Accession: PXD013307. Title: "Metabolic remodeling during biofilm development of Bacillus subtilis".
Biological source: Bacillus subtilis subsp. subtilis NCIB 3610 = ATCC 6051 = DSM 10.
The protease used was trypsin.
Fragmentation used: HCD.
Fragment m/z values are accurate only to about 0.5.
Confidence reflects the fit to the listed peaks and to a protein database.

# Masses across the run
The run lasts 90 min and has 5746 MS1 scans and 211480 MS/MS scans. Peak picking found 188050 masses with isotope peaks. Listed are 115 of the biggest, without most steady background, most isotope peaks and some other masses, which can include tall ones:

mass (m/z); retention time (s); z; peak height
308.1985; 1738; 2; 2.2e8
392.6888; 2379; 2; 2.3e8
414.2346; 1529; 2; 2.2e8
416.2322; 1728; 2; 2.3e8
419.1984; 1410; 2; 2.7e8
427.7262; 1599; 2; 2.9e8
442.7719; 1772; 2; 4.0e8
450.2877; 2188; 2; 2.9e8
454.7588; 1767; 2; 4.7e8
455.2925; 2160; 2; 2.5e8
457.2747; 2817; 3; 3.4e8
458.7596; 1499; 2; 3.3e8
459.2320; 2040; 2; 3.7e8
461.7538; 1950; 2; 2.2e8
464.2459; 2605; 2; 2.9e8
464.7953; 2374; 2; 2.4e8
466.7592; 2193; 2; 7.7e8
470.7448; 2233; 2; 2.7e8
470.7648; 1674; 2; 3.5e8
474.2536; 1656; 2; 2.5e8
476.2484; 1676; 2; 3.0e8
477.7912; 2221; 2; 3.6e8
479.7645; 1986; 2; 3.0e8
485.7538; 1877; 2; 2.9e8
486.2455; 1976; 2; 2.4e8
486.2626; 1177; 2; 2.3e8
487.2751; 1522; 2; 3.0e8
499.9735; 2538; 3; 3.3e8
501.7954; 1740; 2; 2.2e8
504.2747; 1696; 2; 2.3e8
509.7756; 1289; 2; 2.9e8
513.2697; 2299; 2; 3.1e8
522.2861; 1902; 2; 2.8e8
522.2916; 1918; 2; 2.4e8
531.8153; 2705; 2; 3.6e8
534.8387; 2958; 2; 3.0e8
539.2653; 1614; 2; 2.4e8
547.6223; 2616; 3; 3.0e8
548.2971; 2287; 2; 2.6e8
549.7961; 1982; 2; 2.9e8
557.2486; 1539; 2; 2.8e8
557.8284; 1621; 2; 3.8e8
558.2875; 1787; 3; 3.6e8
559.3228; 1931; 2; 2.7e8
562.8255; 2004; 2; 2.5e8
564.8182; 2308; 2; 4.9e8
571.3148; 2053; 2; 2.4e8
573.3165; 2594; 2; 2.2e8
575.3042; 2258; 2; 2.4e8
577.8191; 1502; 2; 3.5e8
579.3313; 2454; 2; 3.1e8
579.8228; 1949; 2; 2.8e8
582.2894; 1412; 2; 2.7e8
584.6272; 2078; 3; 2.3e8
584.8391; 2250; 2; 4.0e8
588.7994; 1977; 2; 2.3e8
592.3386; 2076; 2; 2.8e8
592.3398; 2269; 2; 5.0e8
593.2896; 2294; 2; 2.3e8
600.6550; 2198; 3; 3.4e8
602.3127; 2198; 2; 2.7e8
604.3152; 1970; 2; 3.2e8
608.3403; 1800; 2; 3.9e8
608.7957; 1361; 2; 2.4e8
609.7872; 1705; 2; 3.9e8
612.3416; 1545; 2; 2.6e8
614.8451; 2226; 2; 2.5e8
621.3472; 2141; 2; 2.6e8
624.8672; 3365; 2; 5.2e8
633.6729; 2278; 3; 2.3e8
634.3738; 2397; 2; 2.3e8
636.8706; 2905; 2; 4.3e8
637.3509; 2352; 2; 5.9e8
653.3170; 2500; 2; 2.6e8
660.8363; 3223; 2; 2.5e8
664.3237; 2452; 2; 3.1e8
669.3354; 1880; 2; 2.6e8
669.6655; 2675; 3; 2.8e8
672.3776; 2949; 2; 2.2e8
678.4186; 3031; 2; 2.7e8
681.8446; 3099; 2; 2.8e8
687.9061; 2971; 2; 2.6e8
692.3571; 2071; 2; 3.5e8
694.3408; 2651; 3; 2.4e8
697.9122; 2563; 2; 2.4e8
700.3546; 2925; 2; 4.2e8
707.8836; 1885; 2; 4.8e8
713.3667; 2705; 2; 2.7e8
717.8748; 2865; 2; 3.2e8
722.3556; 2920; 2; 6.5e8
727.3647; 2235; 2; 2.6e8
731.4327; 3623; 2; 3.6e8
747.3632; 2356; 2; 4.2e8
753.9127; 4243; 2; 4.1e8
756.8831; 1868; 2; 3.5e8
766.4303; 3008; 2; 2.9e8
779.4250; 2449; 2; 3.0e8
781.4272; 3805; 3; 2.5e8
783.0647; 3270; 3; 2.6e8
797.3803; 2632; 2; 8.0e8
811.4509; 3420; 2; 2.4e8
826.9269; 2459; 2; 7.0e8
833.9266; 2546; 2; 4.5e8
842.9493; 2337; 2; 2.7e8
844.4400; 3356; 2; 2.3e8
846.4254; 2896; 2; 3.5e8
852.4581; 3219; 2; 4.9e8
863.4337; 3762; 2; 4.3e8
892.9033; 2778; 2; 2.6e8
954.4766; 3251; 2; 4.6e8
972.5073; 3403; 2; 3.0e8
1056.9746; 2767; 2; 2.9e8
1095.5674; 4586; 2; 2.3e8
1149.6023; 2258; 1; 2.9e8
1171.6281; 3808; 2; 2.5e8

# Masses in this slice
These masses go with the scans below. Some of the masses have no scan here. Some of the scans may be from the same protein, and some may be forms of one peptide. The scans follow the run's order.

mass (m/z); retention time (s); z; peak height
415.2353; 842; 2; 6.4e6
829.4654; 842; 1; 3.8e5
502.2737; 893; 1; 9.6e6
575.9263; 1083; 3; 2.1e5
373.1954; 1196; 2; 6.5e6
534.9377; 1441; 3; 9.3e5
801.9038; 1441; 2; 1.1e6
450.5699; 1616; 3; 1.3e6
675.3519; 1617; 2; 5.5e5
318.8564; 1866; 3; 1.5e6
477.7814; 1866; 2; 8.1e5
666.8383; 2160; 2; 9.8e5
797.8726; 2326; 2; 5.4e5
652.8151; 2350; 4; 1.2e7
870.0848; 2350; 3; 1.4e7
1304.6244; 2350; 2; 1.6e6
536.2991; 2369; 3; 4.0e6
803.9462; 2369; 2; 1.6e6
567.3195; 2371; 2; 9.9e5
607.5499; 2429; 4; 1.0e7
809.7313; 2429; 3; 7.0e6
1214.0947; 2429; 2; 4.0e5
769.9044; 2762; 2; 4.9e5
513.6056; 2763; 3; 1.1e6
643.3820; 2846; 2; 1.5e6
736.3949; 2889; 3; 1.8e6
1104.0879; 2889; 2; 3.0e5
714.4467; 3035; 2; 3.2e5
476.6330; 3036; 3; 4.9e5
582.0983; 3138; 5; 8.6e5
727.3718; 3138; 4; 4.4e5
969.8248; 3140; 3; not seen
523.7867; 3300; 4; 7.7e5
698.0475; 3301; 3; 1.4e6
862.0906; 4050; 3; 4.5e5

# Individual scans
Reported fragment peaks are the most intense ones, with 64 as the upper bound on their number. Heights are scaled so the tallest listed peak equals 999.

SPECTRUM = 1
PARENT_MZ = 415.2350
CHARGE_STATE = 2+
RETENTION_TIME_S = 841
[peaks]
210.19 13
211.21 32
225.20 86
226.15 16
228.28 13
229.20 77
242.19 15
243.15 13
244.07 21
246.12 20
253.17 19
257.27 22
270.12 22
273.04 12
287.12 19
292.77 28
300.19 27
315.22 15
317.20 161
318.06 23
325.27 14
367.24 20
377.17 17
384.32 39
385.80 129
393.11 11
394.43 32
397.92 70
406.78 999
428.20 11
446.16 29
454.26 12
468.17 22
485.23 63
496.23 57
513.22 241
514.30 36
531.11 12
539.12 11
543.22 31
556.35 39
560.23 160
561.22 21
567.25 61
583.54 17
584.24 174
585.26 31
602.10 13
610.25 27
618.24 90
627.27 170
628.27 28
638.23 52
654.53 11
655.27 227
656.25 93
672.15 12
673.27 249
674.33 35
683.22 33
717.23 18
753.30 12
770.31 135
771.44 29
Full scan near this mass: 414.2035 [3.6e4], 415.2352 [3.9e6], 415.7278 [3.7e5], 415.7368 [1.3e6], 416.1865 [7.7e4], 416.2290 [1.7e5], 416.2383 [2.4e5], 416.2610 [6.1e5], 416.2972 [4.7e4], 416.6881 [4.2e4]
Fragment matches: y3 +AAR (317.20), y4 +E (446.16), y5 +N (560.23), y6 +I (673.27), b2 +RI (270.12), b3 +N (384.32), b4 +E (513.22), b5 +A (584.24), b6 +A (655.27), y3-NH3 (300.19), y5-NH3 (543.22), b3-NH3 (367.24), b4-NH3 (496.23), b5-NH3 (567.25), b6-NH3 (638.23), a4 (485.23), a6 (627.27), b4 iso1 (514.30), y5 iso1 (561.22), b5 iso1 (585.26), y6 iso1 (674.33)
Peptide call: RINEAAR
Confidence: 99%
From: Uncharacterized protein YxjH (yxjH, P42319)

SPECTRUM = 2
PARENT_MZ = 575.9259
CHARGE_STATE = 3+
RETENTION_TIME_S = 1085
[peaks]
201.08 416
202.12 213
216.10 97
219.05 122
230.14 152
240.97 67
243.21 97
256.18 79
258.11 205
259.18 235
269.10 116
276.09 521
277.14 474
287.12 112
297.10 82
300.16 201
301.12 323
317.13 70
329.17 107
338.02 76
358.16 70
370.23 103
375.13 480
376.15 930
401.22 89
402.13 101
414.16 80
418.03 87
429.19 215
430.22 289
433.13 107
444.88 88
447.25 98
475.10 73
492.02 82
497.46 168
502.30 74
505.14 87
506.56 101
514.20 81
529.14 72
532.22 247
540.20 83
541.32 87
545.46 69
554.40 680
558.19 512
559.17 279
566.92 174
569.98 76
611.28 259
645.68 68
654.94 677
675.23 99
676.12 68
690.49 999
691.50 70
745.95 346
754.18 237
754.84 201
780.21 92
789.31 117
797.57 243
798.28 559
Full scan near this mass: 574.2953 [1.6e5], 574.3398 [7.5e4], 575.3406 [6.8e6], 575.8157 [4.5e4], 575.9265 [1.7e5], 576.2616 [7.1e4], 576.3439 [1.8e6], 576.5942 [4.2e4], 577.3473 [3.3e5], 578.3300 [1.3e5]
Fragment matches: y6 (675.23), y10++ (554.40), y11++ +N (611.28), y13++ +AS (690.49), y15++ +SQ (798.28), b2 +MS (219.05), b5 +QAS (505.14), b2-H2O (201.08), b3-H2O (329.17), y3-NH3 or b4-NH3 (401.22), b4 or y3 (418.03), y12++ or b13++ (654.94), p-H2O+++ (569.98)
Peptide call: MSQASNPYGDGEASRR
Confidence: 90%
From: UDP-N-acetylglucosamine 2-epimerase (mnaA, P39131)

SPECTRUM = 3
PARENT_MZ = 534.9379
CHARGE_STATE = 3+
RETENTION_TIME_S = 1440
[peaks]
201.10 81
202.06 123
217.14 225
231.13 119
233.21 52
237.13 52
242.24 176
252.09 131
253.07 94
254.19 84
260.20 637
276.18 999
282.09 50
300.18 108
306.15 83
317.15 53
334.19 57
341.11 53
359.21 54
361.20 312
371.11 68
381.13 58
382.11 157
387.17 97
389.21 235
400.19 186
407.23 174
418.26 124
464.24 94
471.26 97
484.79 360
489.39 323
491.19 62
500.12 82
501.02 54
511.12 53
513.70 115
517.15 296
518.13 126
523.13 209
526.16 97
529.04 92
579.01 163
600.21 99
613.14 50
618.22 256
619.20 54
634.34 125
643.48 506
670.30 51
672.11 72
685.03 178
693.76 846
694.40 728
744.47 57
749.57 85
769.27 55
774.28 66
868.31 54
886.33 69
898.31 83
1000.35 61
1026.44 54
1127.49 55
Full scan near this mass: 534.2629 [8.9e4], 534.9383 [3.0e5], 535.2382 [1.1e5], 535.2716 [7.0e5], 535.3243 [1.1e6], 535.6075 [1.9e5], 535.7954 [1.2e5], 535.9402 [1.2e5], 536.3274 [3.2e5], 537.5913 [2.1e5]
Fragment matches: y2 +LK (260.20), y3 +T (361.20), y4 +G (418.26), y5 +A (489.39), y6 +E (618.22), y7++ +V (359.21), y8 +G (774.28), y10 +PE (1000.35), y11++ +R (579.01), y12++ +E (643.48), y13++ +T (693.76), y14++ +T (744.47), b2 +DT (217.14), b8 (886.33), y2-H2O (242.24), y4-H2O (400.19), y5-H2O (471.26), y12-H2O++ (634.34), y13-H2O++ (685.03), b3-H2O (300.18), b8-H2O (868.31), p-H2O+++ (529.04), y6 iso1 (619.20)
Peptide call: DTTERPEGVEAGTLK
Confidence: 99%
From: UDP-N-acetylglucosamine 2-epimerase (mnaA, P39131)

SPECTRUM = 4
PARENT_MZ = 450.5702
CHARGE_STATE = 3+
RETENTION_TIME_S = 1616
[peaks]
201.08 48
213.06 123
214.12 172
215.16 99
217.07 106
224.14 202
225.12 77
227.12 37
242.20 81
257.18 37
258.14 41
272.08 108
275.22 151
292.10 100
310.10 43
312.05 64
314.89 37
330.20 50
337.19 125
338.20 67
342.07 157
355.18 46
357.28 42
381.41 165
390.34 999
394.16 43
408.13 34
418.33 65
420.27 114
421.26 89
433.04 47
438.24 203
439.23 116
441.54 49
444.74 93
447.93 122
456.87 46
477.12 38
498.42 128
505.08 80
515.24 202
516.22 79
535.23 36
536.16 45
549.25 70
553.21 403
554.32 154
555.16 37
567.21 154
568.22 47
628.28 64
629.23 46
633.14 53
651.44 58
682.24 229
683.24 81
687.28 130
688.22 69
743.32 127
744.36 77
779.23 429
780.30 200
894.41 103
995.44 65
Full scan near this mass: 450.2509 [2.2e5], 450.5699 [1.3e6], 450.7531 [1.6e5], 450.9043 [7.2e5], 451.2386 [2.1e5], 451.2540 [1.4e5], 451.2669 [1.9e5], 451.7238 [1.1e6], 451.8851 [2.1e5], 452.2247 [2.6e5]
Fragment matches: y2 +KK (275.22), y3 +Y (438.24), y4 +E (567.21), y5 +D (682.24), y5++ (342.07), y6 +P (779.23), y6++ (390.34), y7 +D (894.41), y8 +T (995.44), y8++ (498.42), b2 +QL (242.20), b3 +L (355.18), y2-H2O (257.18), y2-NH3 (258.14), y3-H2O (420.27), y4-H2O (549.25), b2-H2O (224.14), b3-H2O (337.19), b5-H2O (553.21), a2 (214.12), y7++ or b8-H2O++ (447.93), p-H2O+++ (444.74), b5-H2O iso1 (554.32), y4 iso1 (568.22), y5 iso1 (683.24), y6 iso1 (780.30)
Peptide call: QLLTDPDEYKK
Confidence: 99%
From: UDP-N-acetylglucosamine 2-epimerase (mnaA, P39131)

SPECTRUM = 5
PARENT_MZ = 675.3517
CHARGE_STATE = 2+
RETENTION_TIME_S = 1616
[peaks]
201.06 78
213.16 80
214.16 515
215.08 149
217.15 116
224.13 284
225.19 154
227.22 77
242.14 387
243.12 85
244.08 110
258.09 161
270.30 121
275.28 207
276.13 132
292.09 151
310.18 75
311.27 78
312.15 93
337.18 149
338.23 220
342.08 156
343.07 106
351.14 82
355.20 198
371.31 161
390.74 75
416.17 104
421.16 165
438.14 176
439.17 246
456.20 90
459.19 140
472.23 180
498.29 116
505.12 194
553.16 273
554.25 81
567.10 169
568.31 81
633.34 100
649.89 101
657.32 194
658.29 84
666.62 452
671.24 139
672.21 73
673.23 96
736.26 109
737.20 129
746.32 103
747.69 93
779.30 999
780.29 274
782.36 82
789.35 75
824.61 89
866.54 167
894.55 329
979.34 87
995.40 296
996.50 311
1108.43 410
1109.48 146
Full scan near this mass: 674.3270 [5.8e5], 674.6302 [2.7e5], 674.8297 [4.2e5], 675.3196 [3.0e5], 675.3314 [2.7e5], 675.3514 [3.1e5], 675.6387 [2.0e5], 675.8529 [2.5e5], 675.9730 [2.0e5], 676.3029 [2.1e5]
Same neutral mass as scan 4, at another charge and at about the same time. Recurring here: that scan's b2, b3, y2, y4, y6, y7, y8 and y8++.
Fragment matches: y2 +KK (275.28), y4 +EY (567.10), y6 +PD (779.30), y7 +D (894.55), y8 +T (995.40), y8++ (498.29), y9 +L (1108.43), b2 +QL (242.14), b3 +L (355.20), b4 +T (456.20), y2-NH3 (258.09), y3-NH3 (421.16), b2-H2O (224.13), b3-H2O (337.18), b3-NH3 (338.23), b4-NH3 (439.17), b5-H2O (553.16), a2 (214.16), y3 or b4-H2O (438.14), p-H2O++ (666.62), y6 iso1 (780.29), y9 iso1 (1109.48)
Peptide call: QLLTDPDEYKK
Confidence: 99%
From: UDP-N-acetylglucosamine 2-epimerase (mnaA, P39131)

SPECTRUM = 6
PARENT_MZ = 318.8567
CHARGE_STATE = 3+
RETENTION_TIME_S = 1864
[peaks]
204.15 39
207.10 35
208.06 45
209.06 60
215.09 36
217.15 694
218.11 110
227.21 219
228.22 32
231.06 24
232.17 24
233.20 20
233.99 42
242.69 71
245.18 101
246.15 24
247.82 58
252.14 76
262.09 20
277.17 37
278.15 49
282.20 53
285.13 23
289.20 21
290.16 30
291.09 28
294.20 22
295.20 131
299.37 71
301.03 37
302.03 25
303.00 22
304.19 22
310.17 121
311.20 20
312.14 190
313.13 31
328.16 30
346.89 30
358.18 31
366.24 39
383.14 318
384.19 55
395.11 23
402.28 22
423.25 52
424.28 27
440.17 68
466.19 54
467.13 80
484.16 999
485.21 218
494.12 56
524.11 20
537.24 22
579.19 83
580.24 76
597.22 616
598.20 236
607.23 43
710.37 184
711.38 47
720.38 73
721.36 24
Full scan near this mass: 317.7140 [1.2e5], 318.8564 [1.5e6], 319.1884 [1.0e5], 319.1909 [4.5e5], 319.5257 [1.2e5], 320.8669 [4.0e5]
Fragment matches: y2 +HR (312.14), y3 +A (383.14), y4 +T (484.16), y5 +L (597.22), y6 +L (710.37), b2 +MI (245.18), b3 +L (358.18), y4-NH3 (467.13), a2 (217.15), b4-H2O++ or b2-H2O (227.21), y3 iso1 (384.19), y4 iso1 (485.21), y5 iso1 (598.20), y6 iso1 (711.38)
Peptide call: MILLTAHR
Confidence: 99%
From: UDP-N-acetylglucosamine 2-epimerase (mnaA, P39131)

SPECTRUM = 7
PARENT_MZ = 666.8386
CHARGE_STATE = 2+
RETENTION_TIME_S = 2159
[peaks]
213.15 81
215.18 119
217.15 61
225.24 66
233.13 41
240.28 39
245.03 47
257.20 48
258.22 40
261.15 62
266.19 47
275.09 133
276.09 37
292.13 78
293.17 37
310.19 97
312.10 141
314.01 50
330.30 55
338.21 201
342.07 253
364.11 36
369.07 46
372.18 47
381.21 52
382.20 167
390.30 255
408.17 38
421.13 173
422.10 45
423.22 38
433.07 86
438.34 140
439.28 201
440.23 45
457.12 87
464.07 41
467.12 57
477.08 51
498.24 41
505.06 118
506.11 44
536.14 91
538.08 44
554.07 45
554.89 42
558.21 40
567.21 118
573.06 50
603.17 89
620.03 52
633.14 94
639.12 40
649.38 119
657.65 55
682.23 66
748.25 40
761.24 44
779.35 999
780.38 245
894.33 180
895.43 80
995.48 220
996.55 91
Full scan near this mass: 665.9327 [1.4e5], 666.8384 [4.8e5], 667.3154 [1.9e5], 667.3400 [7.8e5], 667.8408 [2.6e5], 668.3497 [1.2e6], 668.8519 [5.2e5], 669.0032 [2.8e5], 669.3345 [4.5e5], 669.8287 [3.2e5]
Relative to scan 4, the neutral mass is about 17.03 Da lighter. Shared peaks include scan 4's y3, y4, y5, y6, y6++, y7, y8 and y8++. Moved by the same mass: that scan's b2 to 225.24, b3 to 338.21.
Fragment matches: y2 +KK (275.09), y3 +Y (438.34), y4 +E (567.21), y5 +D (682.23), y6 +P (779.35), y6++ (390.30), y7 +D (894.33), y8 +T (995.48), y8++ (498.24), b2 +(pyro)-QL (225.24), b3 +L (338.21), b4 +T (439.28), y2-H2O (257.20), b5-H2O (536.14), b7-H2O (748.25), a3 (310.19), b4-H2O or y3-NH3 (421.13), b4 iso1 (440.23), y6 iso1 (780.38), y8 iso1 (996.55)
Peptide call: (pyro)-QLLTDPDEYKK
Confidence: 99%
From: UDP-N-acetylglucosamine 2-epimerase (mnaA, P39131)

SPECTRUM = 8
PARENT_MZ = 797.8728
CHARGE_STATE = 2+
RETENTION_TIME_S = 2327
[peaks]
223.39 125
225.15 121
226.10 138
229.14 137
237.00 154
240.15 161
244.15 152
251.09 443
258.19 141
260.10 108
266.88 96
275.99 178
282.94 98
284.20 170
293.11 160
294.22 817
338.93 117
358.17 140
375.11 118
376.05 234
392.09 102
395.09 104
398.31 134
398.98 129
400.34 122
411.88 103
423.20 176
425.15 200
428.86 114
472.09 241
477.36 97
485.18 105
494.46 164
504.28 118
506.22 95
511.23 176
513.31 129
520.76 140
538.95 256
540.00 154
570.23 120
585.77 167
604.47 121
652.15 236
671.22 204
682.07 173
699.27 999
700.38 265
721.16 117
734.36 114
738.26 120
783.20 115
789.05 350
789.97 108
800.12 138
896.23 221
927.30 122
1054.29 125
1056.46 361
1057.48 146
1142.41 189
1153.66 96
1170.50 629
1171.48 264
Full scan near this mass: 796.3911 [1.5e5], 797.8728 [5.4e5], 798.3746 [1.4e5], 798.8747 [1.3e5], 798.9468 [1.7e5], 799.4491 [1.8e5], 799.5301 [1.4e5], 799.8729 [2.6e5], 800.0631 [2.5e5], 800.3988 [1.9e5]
Fragment matches: y2 +FK (294.22), y3 +M (425.15), y7 (896.23), b5 (570.23), b6 +E (699.27), b8 +PM (927.30), b9 +E (1056.46), b10 +N (1170.50), a2 (258.19), a4 (485.18), b4 or y8++ (513.31), p-H2O++ (789.05), b6 iso1 (700.38), b9 iso1 (1057.48), b10 iso1 (1171.48)
Peptide call: RENLGEPMENMFK
Confidence: 99%
From: UDP-N-acetylglucosamine 2-epimerase (mnaA, P39131)

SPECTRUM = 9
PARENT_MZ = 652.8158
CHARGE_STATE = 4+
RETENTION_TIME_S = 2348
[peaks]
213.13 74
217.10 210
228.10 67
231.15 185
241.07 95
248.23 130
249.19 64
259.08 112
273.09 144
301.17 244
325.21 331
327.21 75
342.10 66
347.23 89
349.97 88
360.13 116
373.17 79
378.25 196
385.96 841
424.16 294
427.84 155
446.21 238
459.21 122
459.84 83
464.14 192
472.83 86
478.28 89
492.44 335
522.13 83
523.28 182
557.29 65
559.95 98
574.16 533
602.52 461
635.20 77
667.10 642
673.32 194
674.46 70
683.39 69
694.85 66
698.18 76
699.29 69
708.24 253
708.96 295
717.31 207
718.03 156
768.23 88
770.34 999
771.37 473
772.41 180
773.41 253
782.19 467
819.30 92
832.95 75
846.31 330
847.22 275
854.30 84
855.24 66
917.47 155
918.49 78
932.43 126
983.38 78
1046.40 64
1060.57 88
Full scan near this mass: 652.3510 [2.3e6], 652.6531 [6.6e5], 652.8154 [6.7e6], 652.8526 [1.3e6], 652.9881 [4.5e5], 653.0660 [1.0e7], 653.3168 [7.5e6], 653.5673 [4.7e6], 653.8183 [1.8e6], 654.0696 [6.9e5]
Fragment matches: y2 +TK (248.23), y3 +V (347.23), y4 +V (446.21), y6 +VQ (673.32), y7 +P (770.34), y7++ (385.96), y8 +F (917.47), y8++ (459.21), y9 +E (1046.40), y18+++ (683.39), b2 +HY (301.17), b3 +Y (464.14), b5 +PH (698.18), b6++ +G (378.25), b7 +V (854.30), b7++ (427.84), b8 +E (983.38), b8++ (492.44), b10++ +YG (602.52), b11++ +E (667.10), b12++ +T (717.31), b13++ +E (782.19), b14++ +E (846.31), y5-NH3 (557.29), b12-H2O++ (708.24), a2 (273.09), y5 or b9++ (574.16), y6 iso1 (674.46), y7 iso1 (771.37)
Peptide call: HYYPHGVEYGETEEFPVQVVTK
Confidence: 99%
From: Uncharacterized protein YlbA (ylbA, O34743)

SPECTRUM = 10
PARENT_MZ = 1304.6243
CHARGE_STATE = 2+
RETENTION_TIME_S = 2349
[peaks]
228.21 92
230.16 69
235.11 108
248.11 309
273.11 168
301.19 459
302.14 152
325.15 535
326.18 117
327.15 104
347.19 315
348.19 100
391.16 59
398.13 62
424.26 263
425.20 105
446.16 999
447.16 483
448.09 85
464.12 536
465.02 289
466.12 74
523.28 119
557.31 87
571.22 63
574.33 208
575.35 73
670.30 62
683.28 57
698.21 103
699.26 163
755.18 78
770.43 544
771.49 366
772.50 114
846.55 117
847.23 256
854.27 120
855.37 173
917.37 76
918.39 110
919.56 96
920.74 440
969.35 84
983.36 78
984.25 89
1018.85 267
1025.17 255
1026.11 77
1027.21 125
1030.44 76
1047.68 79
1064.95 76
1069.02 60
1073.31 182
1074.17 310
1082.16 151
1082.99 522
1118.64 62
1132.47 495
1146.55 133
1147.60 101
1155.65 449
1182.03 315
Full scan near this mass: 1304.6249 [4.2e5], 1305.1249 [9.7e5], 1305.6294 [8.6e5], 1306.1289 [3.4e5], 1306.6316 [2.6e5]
Same neutral mass as scan 9, at another charge and at about the same time. The peaks in common include that scan's b5, b7, b8, b14++, y2, y3, y7 and y8.
Fragment matches: y2 +TK (248.11), y3 +V (347.19), y5 +QV (574.33), y7 +PV (770.43), y8 +F (917.37), b2 +HY (301.19), b3 +Y (464.12), b5 +PH (698.21), b6 +G (755.18), b7 +V (854.27), b8 +E (983.36), b9 +Y (1146.55), b14++ (846.55), b18++ (1082.16), y2-H2O (230.16), y5-NH3 (557.31), a2 (273.11), a5 (670.30), y4 or b3-H2O (446.16), y5 iso1 (575.35), b9 iso1 (1147.60)
Peptide call: HYYPHGVEYGETEEFPVQVVTK
Confidence: 99%
From: Uncharacterized protein YlbA (ylbA, O34743)

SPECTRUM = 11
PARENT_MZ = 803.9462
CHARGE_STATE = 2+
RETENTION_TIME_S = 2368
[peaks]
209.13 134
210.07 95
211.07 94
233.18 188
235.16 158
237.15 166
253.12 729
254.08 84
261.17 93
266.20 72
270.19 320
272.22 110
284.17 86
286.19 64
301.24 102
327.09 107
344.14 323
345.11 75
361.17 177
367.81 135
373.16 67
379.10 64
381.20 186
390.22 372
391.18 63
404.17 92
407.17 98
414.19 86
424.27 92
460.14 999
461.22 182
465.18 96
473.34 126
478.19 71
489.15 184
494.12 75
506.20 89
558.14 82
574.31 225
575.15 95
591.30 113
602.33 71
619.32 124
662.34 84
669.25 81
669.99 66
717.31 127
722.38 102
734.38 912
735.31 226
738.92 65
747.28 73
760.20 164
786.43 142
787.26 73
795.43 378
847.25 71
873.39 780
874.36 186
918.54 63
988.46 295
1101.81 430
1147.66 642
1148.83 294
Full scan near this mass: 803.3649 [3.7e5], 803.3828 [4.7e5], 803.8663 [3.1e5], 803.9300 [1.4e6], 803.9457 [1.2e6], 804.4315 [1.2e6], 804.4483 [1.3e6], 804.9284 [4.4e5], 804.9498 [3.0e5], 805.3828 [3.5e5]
Fragment matches: y2 +WR (361.17), y3 +V (460.14), y6 +AND (760.20), y7 +I (873.39), y8 +D (988.46), y11++ +HVI (669.25), y12++ +R (747.28), b2 +LR (270.19), b3 +H (407.17), b4 +V (506.20), b5 +I (619.32), b6 +D (734.38), b6++ (367.81), b7++ +I (424.27), b8 +A (918.54), b10 +ND (1147.66), b10++ (574.31), y2-NH3 (344.14), b2-NH3 (253.12), b3-NH3 (390.22), b5-NH3 (602.33), a3 (379.10), a4 (478.19), a5 (591.30), b6-NH3 or b12++ (717.31), b3-NH3 iso1 (391.18), y3 iso1 (461.22), b6 iso1 (735.31), y7 iso1 (874.36), b10 iso1 (1148.83)
Peptide call: LRHVIDIANDVWR
Confidence: 99%
From: Uncharacterized protein YxjH (yxjH, P42319)

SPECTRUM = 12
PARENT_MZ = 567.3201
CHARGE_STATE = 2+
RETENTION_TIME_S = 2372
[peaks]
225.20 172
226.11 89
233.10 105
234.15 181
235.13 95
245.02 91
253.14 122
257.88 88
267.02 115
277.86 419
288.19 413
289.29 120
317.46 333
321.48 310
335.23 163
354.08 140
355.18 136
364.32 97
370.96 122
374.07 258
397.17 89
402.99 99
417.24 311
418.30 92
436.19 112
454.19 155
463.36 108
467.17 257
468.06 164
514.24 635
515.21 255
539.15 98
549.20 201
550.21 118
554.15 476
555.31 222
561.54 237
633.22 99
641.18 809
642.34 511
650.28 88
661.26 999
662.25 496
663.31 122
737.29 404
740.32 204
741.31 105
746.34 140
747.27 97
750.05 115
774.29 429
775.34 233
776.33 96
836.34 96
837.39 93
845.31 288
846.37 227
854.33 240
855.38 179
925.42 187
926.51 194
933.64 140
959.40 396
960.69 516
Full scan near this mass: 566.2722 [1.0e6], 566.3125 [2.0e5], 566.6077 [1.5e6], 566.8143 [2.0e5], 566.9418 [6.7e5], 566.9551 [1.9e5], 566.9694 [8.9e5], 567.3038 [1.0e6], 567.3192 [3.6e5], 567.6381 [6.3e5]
Fragment matches: y6 (650.28), y7 +S (737.29), y8 +V (836.34), y9 +P (933.64), b4 (397.17), b10 (959.40)
Peptide call: LSPVSASFIGR
Confidence: 98%
From: Uncharacterized protein YizA (yizA, Q7WY73)

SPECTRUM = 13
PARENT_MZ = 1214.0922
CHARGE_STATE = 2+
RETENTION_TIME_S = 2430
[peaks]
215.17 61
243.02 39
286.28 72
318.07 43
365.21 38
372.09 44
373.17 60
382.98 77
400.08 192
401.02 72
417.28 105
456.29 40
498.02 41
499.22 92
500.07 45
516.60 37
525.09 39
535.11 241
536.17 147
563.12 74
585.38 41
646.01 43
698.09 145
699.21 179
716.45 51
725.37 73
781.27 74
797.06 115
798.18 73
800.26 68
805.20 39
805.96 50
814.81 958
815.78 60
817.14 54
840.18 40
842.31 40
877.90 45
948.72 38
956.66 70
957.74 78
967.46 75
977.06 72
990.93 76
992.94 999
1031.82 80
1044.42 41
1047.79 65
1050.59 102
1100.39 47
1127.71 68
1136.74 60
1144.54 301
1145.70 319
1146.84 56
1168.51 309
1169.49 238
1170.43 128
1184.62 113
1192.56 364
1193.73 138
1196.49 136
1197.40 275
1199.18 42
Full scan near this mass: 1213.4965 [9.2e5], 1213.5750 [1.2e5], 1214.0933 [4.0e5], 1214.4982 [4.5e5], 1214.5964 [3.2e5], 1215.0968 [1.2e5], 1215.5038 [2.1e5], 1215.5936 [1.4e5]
Fragment matches: y4 (585.38), y5 +M (716.45), y9 (1144.54), y13++ (814.81), y17++ (992.94), b2 +TI (215.17), b11 (1168.51), y2-NH3 (318.07), b15-H2O++ (797.06), y5-NH3 or b13++ (699.21), b11 iso1 (1169.49)
Peptide call: TINDAVADRPDDLTITMHIC(cam)R
Confidence: 99%
From: Uncharacterized protein YxjH (yxjH, P42319)

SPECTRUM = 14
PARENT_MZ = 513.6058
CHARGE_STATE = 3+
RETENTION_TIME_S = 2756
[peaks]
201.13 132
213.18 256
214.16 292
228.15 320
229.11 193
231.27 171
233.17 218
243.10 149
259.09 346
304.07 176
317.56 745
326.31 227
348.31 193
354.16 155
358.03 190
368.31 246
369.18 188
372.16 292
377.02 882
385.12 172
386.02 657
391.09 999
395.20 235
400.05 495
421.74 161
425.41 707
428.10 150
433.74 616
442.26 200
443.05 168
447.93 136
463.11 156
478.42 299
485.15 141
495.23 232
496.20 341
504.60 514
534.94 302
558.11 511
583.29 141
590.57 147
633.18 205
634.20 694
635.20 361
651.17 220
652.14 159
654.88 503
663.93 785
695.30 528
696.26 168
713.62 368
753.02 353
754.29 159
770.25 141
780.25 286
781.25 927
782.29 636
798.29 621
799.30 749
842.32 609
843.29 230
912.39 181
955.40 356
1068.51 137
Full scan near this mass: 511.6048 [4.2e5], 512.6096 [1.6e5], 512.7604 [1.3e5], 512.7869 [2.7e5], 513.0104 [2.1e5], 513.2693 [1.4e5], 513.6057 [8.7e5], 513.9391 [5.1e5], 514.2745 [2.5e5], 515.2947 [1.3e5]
Fragment matches: y3 +GYR (395.20), y4 +Y (558.11), y5 +H (695.30), y5++ (348.31), y6 +F (842.32), y6++ (421.74), y7 +L (955.40), y7++ (478.42), y8 +L (1068.51), y8++ (534.94), y9+++ +E (400.05), y10++ +E (663.93), y11++ +V (713.62), b2 +IV (213.18), y5 iso1 (696.26), y6 iso1 (843.29)
Peptide call: IVEELLFHYGYR
Confidence: 99%
From: UDP-N-acetylglucosamine 2-epimerase (mnaA, P39131)

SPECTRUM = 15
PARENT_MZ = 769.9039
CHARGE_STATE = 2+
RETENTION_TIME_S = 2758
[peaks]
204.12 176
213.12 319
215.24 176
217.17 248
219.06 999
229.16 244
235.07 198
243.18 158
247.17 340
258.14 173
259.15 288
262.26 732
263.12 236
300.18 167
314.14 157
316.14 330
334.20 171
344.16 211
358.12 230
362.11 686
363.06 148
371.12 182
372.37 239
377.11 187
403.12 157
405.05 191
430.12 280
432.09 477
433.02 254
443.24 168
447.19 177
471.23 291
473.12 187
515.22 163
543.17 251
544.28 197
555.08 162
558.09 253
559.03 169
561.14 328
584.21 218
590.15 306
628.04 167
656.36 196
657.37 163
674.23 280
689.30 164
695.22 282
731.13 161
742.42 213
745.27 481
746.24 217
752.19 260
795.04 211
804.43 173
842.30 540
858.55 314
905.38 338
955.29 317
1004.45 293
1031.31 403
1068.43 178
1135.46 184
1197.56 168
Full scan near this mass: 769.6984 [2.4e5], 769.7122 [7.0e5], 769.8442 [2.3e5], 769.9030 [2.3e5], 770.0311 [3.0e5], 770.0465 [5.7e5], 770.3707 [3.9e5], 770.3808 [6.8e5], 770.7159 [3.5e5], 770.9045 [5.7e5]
The same neutral mass as scan 14, in a different charge state and at about the same time. Shared peaks include that scan's b2, y4, y5, y6, y7 and y8.
Fragment matches: y4 (558.09), y5 +H (695.22), y6 +F (842.30), y7 +L (955.29), y8 +L (1068.43), y9 +E (1197.56), b2 +IV (213.12), b4 +EE (471.23), b5 +L (584.21), y3-H2O (377.11), a3 (314.14), a4 (443.24)
Peptide call: IVEELLFHYGYR
Confidence: 90%
From: UDP-N-acetylglucosamine 2-epimerase (mnaA, P39131)

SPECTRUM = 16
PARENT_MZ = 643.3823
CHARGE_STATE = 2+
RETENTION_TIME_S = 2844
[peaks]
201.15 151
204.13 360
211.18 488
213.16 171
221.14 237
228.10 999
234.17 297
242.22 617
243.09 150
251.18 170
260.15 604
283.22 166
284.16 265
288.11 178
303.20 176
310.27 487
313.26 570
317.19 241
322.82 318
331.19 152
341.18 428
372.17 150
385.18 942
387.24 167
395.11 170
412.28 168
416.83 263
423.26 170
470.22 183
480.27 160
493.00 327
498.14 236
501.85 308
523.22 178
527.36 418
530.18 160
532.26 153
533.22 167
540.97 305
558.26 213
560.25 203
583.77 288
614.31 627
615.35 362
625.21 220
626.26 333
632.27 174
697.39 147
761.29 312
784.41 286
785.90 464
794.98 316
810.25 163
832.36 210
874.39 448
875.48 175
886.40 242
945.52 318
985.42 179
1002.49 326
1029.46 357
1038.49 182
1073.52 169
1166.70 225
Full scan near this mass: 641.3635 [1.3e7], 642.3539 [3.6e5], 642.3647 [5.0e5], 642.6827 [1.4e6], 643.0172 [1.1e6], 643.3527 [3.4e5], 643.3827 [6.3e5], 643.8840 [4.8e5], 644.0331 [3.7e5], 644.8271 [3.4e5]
Fragment matches: y2 +GK (204.13), y3 +L (317.19), y5 +PL (527.36), y6 +S (614.31), y7 +M(ox) (761.29), y8 +L (874.39), y9 +Q (1002.49), y9++ (501.85), y10++ +I (558.26), b3 +AVI (284.16), y9-NH3 (985.42), b4-NH3 (395.11), b4 or y4-H2O (412.28), y8 iso1 (875.48)
Peptide call: AVIQLM(ox)SPLLGK
Confidence: 99%
From: Uncharacterized protein YlbA (ylbA, O34743)

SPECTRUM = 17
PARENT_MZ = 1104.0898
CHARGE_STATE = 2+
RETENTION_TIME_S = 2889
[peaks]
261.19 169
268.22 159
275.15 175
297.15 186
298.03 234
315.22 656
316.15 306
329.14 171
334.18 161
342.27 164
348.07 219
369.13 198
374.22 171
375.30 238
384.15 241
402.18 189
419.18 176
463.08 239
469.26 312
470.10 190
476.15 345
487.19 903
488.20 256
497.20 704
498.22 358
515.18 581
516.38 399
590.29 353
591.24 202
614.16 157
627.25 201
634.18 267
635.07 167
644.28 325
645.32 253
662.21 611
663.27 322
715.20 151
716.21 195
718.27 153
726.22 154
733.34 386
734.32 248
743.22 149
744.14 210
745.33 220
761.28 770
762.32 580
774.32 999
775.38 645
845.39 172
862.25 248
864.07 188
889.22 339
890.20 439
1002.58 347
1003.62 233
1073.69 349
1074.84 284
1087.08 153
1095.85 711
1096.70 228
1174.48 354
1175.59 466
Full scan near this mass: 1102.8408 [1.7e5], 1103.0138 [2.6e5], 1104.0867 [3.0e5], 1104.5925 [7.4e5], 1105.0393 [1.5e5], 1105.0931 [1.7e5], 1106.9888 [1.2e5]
Fragment matches: y4 (476.15), y5 +N (590.29), y7 +AL (774.32), y8 +D (889.22), y9 +I (1002.58), y11 +TA (1174.48), b4 (402.18), b5 +I (515.18), b6 +F (662.21), b7 +V (761.28), b8 +T (862.25), b3-NH3 (298.03), b4-H2O (384.15), b5-H2O (497.20), b6-H2O (644.28), b7-H2O (743.22), b8-NH3 (845.39), a5 (487.19), a6 (634.18), a7 (733.34), b6 iso1 (663.27), y7 iso1 (775.38), y9 iso1 (1003.62)
Peptide call: KADSIFVTGNTAIDALNTTVR
Confidence: 99%
From: UDP-N-acetylglucosamine 2-epimerase (mnaA, P39131)

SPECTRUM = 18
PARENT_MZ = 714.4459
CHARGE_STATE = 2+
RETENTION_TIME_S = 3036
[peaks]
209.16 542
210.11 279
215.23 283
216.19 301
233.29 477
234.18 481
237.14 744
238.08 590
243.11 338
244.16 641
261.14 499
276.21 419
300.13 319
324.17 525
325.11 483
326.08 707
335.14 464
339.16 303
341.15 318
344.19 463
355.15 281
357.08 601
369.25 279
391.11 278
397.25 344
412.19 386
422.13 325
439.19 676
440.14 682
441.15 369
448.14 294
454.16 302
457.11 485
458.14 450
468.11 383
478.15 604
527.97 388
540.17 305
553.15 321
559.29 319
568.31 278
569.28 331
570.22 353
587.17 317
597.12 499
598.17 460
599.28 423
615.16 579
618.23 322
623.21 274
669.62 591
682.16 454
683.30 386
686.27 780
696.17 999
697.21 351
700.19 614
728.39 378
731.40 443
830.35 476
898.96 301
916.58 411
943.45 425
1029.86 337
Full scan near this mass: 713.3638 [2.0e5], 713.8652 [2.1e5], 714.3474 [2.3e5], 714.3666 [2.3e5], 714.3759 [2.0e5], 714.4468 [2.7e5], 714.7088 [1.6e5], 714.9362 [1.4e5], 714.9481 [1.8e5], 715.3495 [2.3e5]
Fragment matches: y2 +SK (234.18), y3 +T (335.14), y4 +I (448.14), y6 +GL (618.23), y7 +L (731.40), y8 +V (830.35), y9 +I (943.45), b2 +KD (244.16), b3 +L (357.08), b3-H2O (339.16), a2 (216.19)
Peptide call: KDLQIVLGLITSK
Confidence: 99%
From: Uncharacterized protein YxjH (yxjH, P42319)

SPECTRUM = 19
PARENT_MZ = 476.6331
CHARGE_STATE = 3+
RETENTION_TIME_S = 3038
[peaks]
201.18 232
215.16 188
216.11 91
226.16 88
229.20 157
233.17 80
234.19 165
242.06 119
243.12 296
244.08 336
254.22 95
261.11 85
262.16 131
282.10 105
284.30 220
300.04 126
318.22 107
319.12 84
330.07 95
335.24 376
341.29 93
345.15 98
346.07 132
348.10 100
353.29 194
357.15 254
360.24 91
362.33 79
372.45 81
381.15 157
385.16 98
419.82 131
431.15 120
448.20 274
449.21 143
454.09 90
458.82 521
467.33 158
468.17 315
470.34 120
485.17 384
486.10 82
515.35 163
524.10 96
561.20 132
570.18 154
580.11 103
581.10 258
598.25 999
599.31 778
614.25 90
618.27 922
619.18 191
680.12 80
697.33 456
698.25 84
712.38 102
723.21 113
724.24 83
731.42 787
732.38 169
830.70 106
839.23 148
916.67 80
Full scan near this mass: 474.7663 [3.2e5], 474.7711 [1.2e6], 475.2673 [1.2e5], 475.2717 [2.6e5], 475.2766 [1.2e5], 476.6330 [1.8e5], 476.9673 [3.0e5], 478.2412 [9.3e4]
Same neutral mass as scan 18, in a different charge state and at about the same time. Shared peaks include scan 18's b2, b3, y3, y4, y6 and y7.
Fragment matches: y3 +TSK (335.24), y4 +I (448.20), y5 +L (561.20), y6 +G (618.27), y7 +L (731.42), b2 +KD (244.08), b3 +L (357.15), b4 +Q (485.17), b4++ (243.12), b5 +I (598.25), b6 +V (697.33), y4-NH3 (431.15), b4-NH3 (468.17), y2 or b4-H2O++ (234.19), b4 iso1 (486.10), y6 iso1 (619.18), b6 iso1 (698.25), y7 iso1 (732.38)
Peptide call: KDLQIVLGLITSK
Confidence: 99%
From: Uncharacterized protein YxjH (yxjH, P42319)

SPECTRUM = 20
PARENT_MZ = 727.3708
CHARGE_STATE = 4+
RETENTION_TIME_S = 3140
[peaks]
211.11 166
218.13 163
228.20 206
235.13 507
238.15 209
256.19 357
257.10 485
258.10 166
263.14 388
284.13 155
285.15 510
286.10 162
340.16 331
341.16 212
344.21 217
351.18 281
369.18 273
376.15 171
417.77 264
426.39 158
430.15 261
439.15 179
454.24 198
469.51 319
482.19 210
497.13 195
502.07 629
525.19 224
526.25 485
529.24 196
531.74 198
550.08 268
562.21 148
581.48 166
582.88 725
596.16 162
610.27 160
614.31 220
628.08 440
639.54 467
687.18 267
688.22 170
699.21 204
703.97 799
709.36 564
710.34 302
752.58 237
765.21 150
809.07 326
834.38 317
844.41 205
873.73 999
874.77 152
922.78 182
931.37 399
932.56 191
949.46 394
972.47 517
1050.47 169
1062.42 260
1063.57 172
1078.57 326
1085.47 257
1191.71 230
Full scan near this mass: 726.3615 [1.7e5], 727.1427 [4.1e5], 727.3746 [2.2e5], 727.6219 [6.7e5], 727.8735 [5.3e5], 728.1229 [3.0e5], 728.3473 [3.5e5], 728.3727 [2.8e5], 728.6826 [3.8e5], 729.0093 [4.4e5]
Fragment matches: y2 +AK (218.13), y5 +NFA (550.08), y6 +H (687.18), y6++ (344.21), y7 +F (834.38), y7++ (417.77), y8 +D (949.46), y9 +I (1062.42), y9++ (531.74), y10++ +V (581.48), b2 +HF (285.15), b11++ (639.54), b12++ +E (703.97), b13++ +P (752.58), b13+++ (502.07), b14++ +L (809.07), b4-H2O (439.15), a2 (257.10), b9++ or b5-H2O (526.25), b10++ or b15+++ (582.88), b15++ or b22+++ (873.73), y9 iso1 (1063.57)
Peptide call: HFGDSDRVHLIEPLEVIDFHNFAAK
Confidence: 99%
From: UDP-N-acetylglucosamine 2-epimerase (mnaA, P39131)

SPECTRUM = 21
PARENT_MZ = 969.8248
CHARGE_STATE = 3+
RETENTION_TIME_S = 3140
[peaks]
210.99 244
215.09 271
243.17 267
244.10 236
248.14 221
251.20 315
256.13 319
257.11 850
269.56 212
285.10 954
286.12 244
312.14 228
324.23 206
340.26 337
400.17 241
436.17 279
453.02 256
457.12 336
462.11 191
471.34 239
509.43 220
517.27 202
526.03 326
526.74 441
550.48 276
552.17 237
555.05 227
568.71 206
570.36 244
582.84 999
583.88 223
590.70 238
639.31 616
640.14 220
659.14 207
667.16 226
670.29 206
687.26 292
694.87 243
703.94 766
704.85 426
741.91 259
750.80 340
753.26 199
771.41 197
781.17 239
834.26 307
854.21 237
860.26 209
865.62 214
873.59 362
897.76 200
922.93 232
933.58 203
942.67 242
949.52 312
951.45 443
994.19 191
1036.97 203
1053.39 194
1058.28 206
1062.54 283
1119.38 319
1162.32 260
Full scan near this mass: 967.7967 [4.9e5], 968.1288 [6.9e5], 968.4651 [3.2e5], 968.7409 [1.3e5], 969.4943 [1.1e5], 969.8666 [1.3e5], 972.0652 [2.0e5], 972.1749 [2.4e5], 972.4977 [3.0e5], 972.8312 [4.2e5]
Fragment matches: y4 (436.17), y6 +HN (687.26), y7 +F (834.26), y8 +D (949.52), y9 +I (1062.54), y13++ (750.80), b2 +HF (285.10), b4 +GD (457.12), b6 +SD (659.14), b9++ +RVH (526.74), b11++ +LI (639.31), b12++ +E (703.94), b15++ +PLE (873.59), b16++ +V (922.93), b18++ +ID (1036.97), y6-NH3 (670.29), b12-H2O++ (694.87), a2 (257.11), b10++ or b15+++ (582.84)
Peptide call: HFGDSDRVHLIEPLEVIDFHNFAAK at M+1
Confidence: 99%
From: UDP-N-acetylglucosamine 2-epimerase (mnaA, P39131)

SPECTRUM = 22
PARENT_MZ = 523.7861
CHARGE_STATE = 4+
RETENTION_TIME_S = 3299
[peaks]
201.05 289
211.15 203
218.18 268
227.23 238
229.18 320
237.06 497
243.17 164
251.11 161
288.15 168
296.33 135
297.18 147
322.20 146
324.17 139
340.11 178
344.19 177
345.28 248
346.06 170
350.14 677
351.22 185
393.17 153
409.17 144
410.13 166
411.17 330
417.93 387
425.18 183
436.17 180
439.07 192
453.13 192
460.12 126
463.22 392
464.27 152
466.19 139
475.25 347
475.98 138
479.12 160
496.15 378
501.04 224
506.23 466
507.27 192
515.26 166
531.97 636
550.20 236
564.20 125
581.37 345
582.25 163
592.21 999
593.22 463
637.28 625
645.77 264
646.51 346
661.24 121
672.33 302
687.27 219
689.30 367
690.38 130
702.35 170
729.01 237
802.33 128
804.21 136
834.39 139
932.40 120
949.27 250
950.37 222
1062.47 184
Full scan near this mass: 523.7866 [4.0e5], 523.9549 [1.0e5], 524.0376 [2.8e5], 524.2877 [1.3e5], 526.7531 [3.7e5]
Compared with scan 20, this peptide measures about 814.34 Da lighter. Shared peaks include that scan's y6, y6++, y7, y7++, y8, y9, y9++ and y10++. Shifted by that mass, divided by the ion's charge: scan 20's b13++ to 345.28 (b6++ here).
Fragment matches: y2 +AK (218.18), y4 +FA (436.17), y5 +N (550.20), y6 +H (687.27), y6++ (344.19), y7 +F (834.39), y7++ (417.93), y8 +D (949.27), y8++ (475.25), y9 +I (1062.47), y9++ (531.97), y10++ +V (581.37), y11++ +E (645.77), y12++ +L (702.35), b2 +VH (237.06), b3 +L (350.14), b4 +I (463.22), b5 +E (592.21), b6 +P (689.30), b6++ (345.28), b7 +L (802.33), b8++ +E (466.19), y2-NH3 (201.05), a3 (322.20), b3 iso1 (351.22), b4 iso1 (464.27), b5 iso1 (593.22), b6 iso1 (690.38)
Peptide call: VHLIEPLEVIDFHNFAAK
Confidence: 99%
From: UDP-N-acetylglucosamine 2-epimerase (mnaA, P39131)

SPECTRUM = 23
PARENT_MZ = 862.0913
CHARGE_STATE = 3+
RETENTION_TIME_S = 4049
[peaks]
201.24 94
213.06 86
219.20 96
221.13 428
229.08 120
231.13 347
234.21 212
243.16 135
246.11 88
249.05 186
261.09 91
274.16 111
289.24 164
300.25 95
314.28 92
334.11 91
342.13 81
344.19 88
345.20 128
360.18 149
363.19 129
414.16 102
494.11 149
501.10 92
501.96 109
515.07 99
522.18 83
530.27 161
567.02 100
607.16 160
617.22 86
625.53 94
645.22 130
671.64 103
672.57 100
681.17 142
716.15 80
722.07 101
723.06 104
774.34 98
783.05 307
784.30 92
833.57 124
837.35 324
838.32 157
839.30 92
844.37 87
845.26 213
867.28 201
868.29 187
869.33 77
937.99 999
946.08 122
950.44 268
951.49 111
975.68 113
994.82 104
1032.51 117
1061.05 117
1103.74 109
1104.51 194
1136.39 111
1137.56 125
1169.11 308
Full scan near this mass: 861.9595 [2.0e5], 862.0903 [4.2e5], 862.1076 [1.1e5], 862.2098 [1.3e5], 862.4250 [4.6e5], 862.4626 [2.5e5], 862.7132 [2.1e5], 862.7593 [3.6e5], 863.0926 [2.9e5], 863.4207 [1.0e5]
Fragment matches: y2 +SK (234.21), y3 +E (363.19), y4 +M (494.11), y5 +L (607.16), y7 +DD (837.35), y8 +L (950.44), y9 +W (1136.39), y17++ (975.68), y18++ +L (1032.51), y20++ +SG (1104.51), b2 +FT (249.05), b5 +ESG (522.18), y3-H2O (345.20), b2-H2O (231.13), b3-H2O (360.18), b6-H2O (617.22), a2 (221.13), y7 iso1 (838.32), y8 iso1 (951.49)
Peptide call: FTESGLEGVKAELSWLDDLMESK
Confidence: 99%
From: Uncharacterized protein YlbA (ylbA, O34743)

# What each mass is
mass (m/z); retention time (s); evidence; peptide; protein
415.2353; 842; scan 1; RINEAAR; yxjH
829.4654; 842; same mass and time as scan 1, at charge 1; RINEAAR; yxjH
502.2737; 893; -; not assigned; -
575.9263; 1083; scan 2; MSQASNPYGDGEASRR; mnaA
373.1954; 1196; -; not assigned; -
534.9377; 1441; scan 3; DTTERPEGVEAGTLK; mnaA
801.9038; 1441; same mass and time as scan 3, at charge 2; DTTERPEGVEAGTLK; mnaA
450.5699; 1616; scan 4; QLLTDPDEYKK; mnaA
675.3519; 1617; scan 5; QLLTDPDEYKK; mnaA
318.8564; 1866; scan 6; MILLTAHR; mnaA
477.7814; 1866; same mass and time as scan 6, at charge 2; MILLTAHR; mnaA
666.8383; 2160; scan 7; (pyro)-QLLTDPDEYKK; mnaA
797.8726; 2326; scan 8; RENLGEPMENMFK; mnaA
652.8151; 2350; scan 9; HYYPHGVEYGETEEFPVQVVTK; ylbA
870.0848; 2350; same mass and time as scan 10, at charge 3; HYYPHGVEYGETEEFPVQVVTK; ylbA
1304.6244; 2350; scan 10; HYYPHGVEYGETEEFPVQVVTK; ylbA
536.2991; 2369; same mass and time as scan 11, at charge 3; LRHVIDIANDVWR; yxjH
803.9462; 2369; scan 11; LRHVIDIANDVWR; yxjH
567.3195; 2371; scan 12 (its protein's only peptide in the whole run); LSPVSASFIGR; yizA (rests on one peptide)
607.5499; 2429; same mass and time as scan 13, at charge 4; TINDAVADRPDDLTITMHIC(cam)R; yxjH
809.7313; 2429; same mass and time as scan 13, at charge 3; TINDAVADRPDDLTITMHIC(cam)R; yxjH
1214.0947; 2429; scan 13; TINDAVADRPDDLTITMHIC(cam)R; yxjH
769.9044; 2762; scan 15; IVEELLFHYGYR; mnaA
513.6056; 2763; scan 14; IVEELLFHYGYR; mnaA
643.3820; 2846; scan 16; AVIQLM(ox)SPLLGK; ylbA
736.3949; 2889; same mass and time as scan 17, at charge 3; KADSIFVTGNTAIDALNTTVR; mnaA
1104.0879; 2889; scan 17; KADSIFVTGNTAIDALNTTVR; mnaA
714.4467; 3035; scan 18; KDLQIVLGLITSK; yxjH
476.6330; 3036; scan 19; KDLQIVLGLITSK; yxjH
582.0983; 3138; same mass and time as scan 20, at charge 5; HFGDSDRVHLIEPLEVIDFHNFAAK; mnaA
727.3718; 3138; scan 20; HFGDSDRVHLIEPLEVIDFHNFAAK; mnaA
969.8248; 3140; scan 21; HFGDSDRVHLIEPLEVIDFHNFAAK at M+1; mnaA
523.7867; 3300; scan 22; VHLIEPLEVIDFHNFAAK; mnaA
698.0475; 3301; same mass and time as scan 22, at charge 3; VHLIEPLEVIDFHNFAAK; mnaA
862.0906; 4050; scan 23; FTESGLEGVKAELSWLDDLMESK; ylbA

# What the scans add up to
- Scans 1, 11, 13, 18 and 19: 4 peptides of Uncharacterized protein YxjH (yxjH, P42319). These scans cover residues 231-251, 301-313, 326-332 and 365-377 of its 377 residues.
- Scans 2, 3, 4, 5, 6, 7, 8, 14, 15, 17, 20, 21 and 22: 9 peptides of UDP-N-acetylglucosamine 2-epimerase (mnaA, P39131). These scans cover residues 165-185, 201-221, 252-276, 303-317 and 332-370 of its 380 residues.
- Scans 9, 10, 16 and 23: 3 peptides of Uncharacterized protein YlbA (ylbA, O34743). These scans cover residues 4-26 and 70-103 of its 120 residues.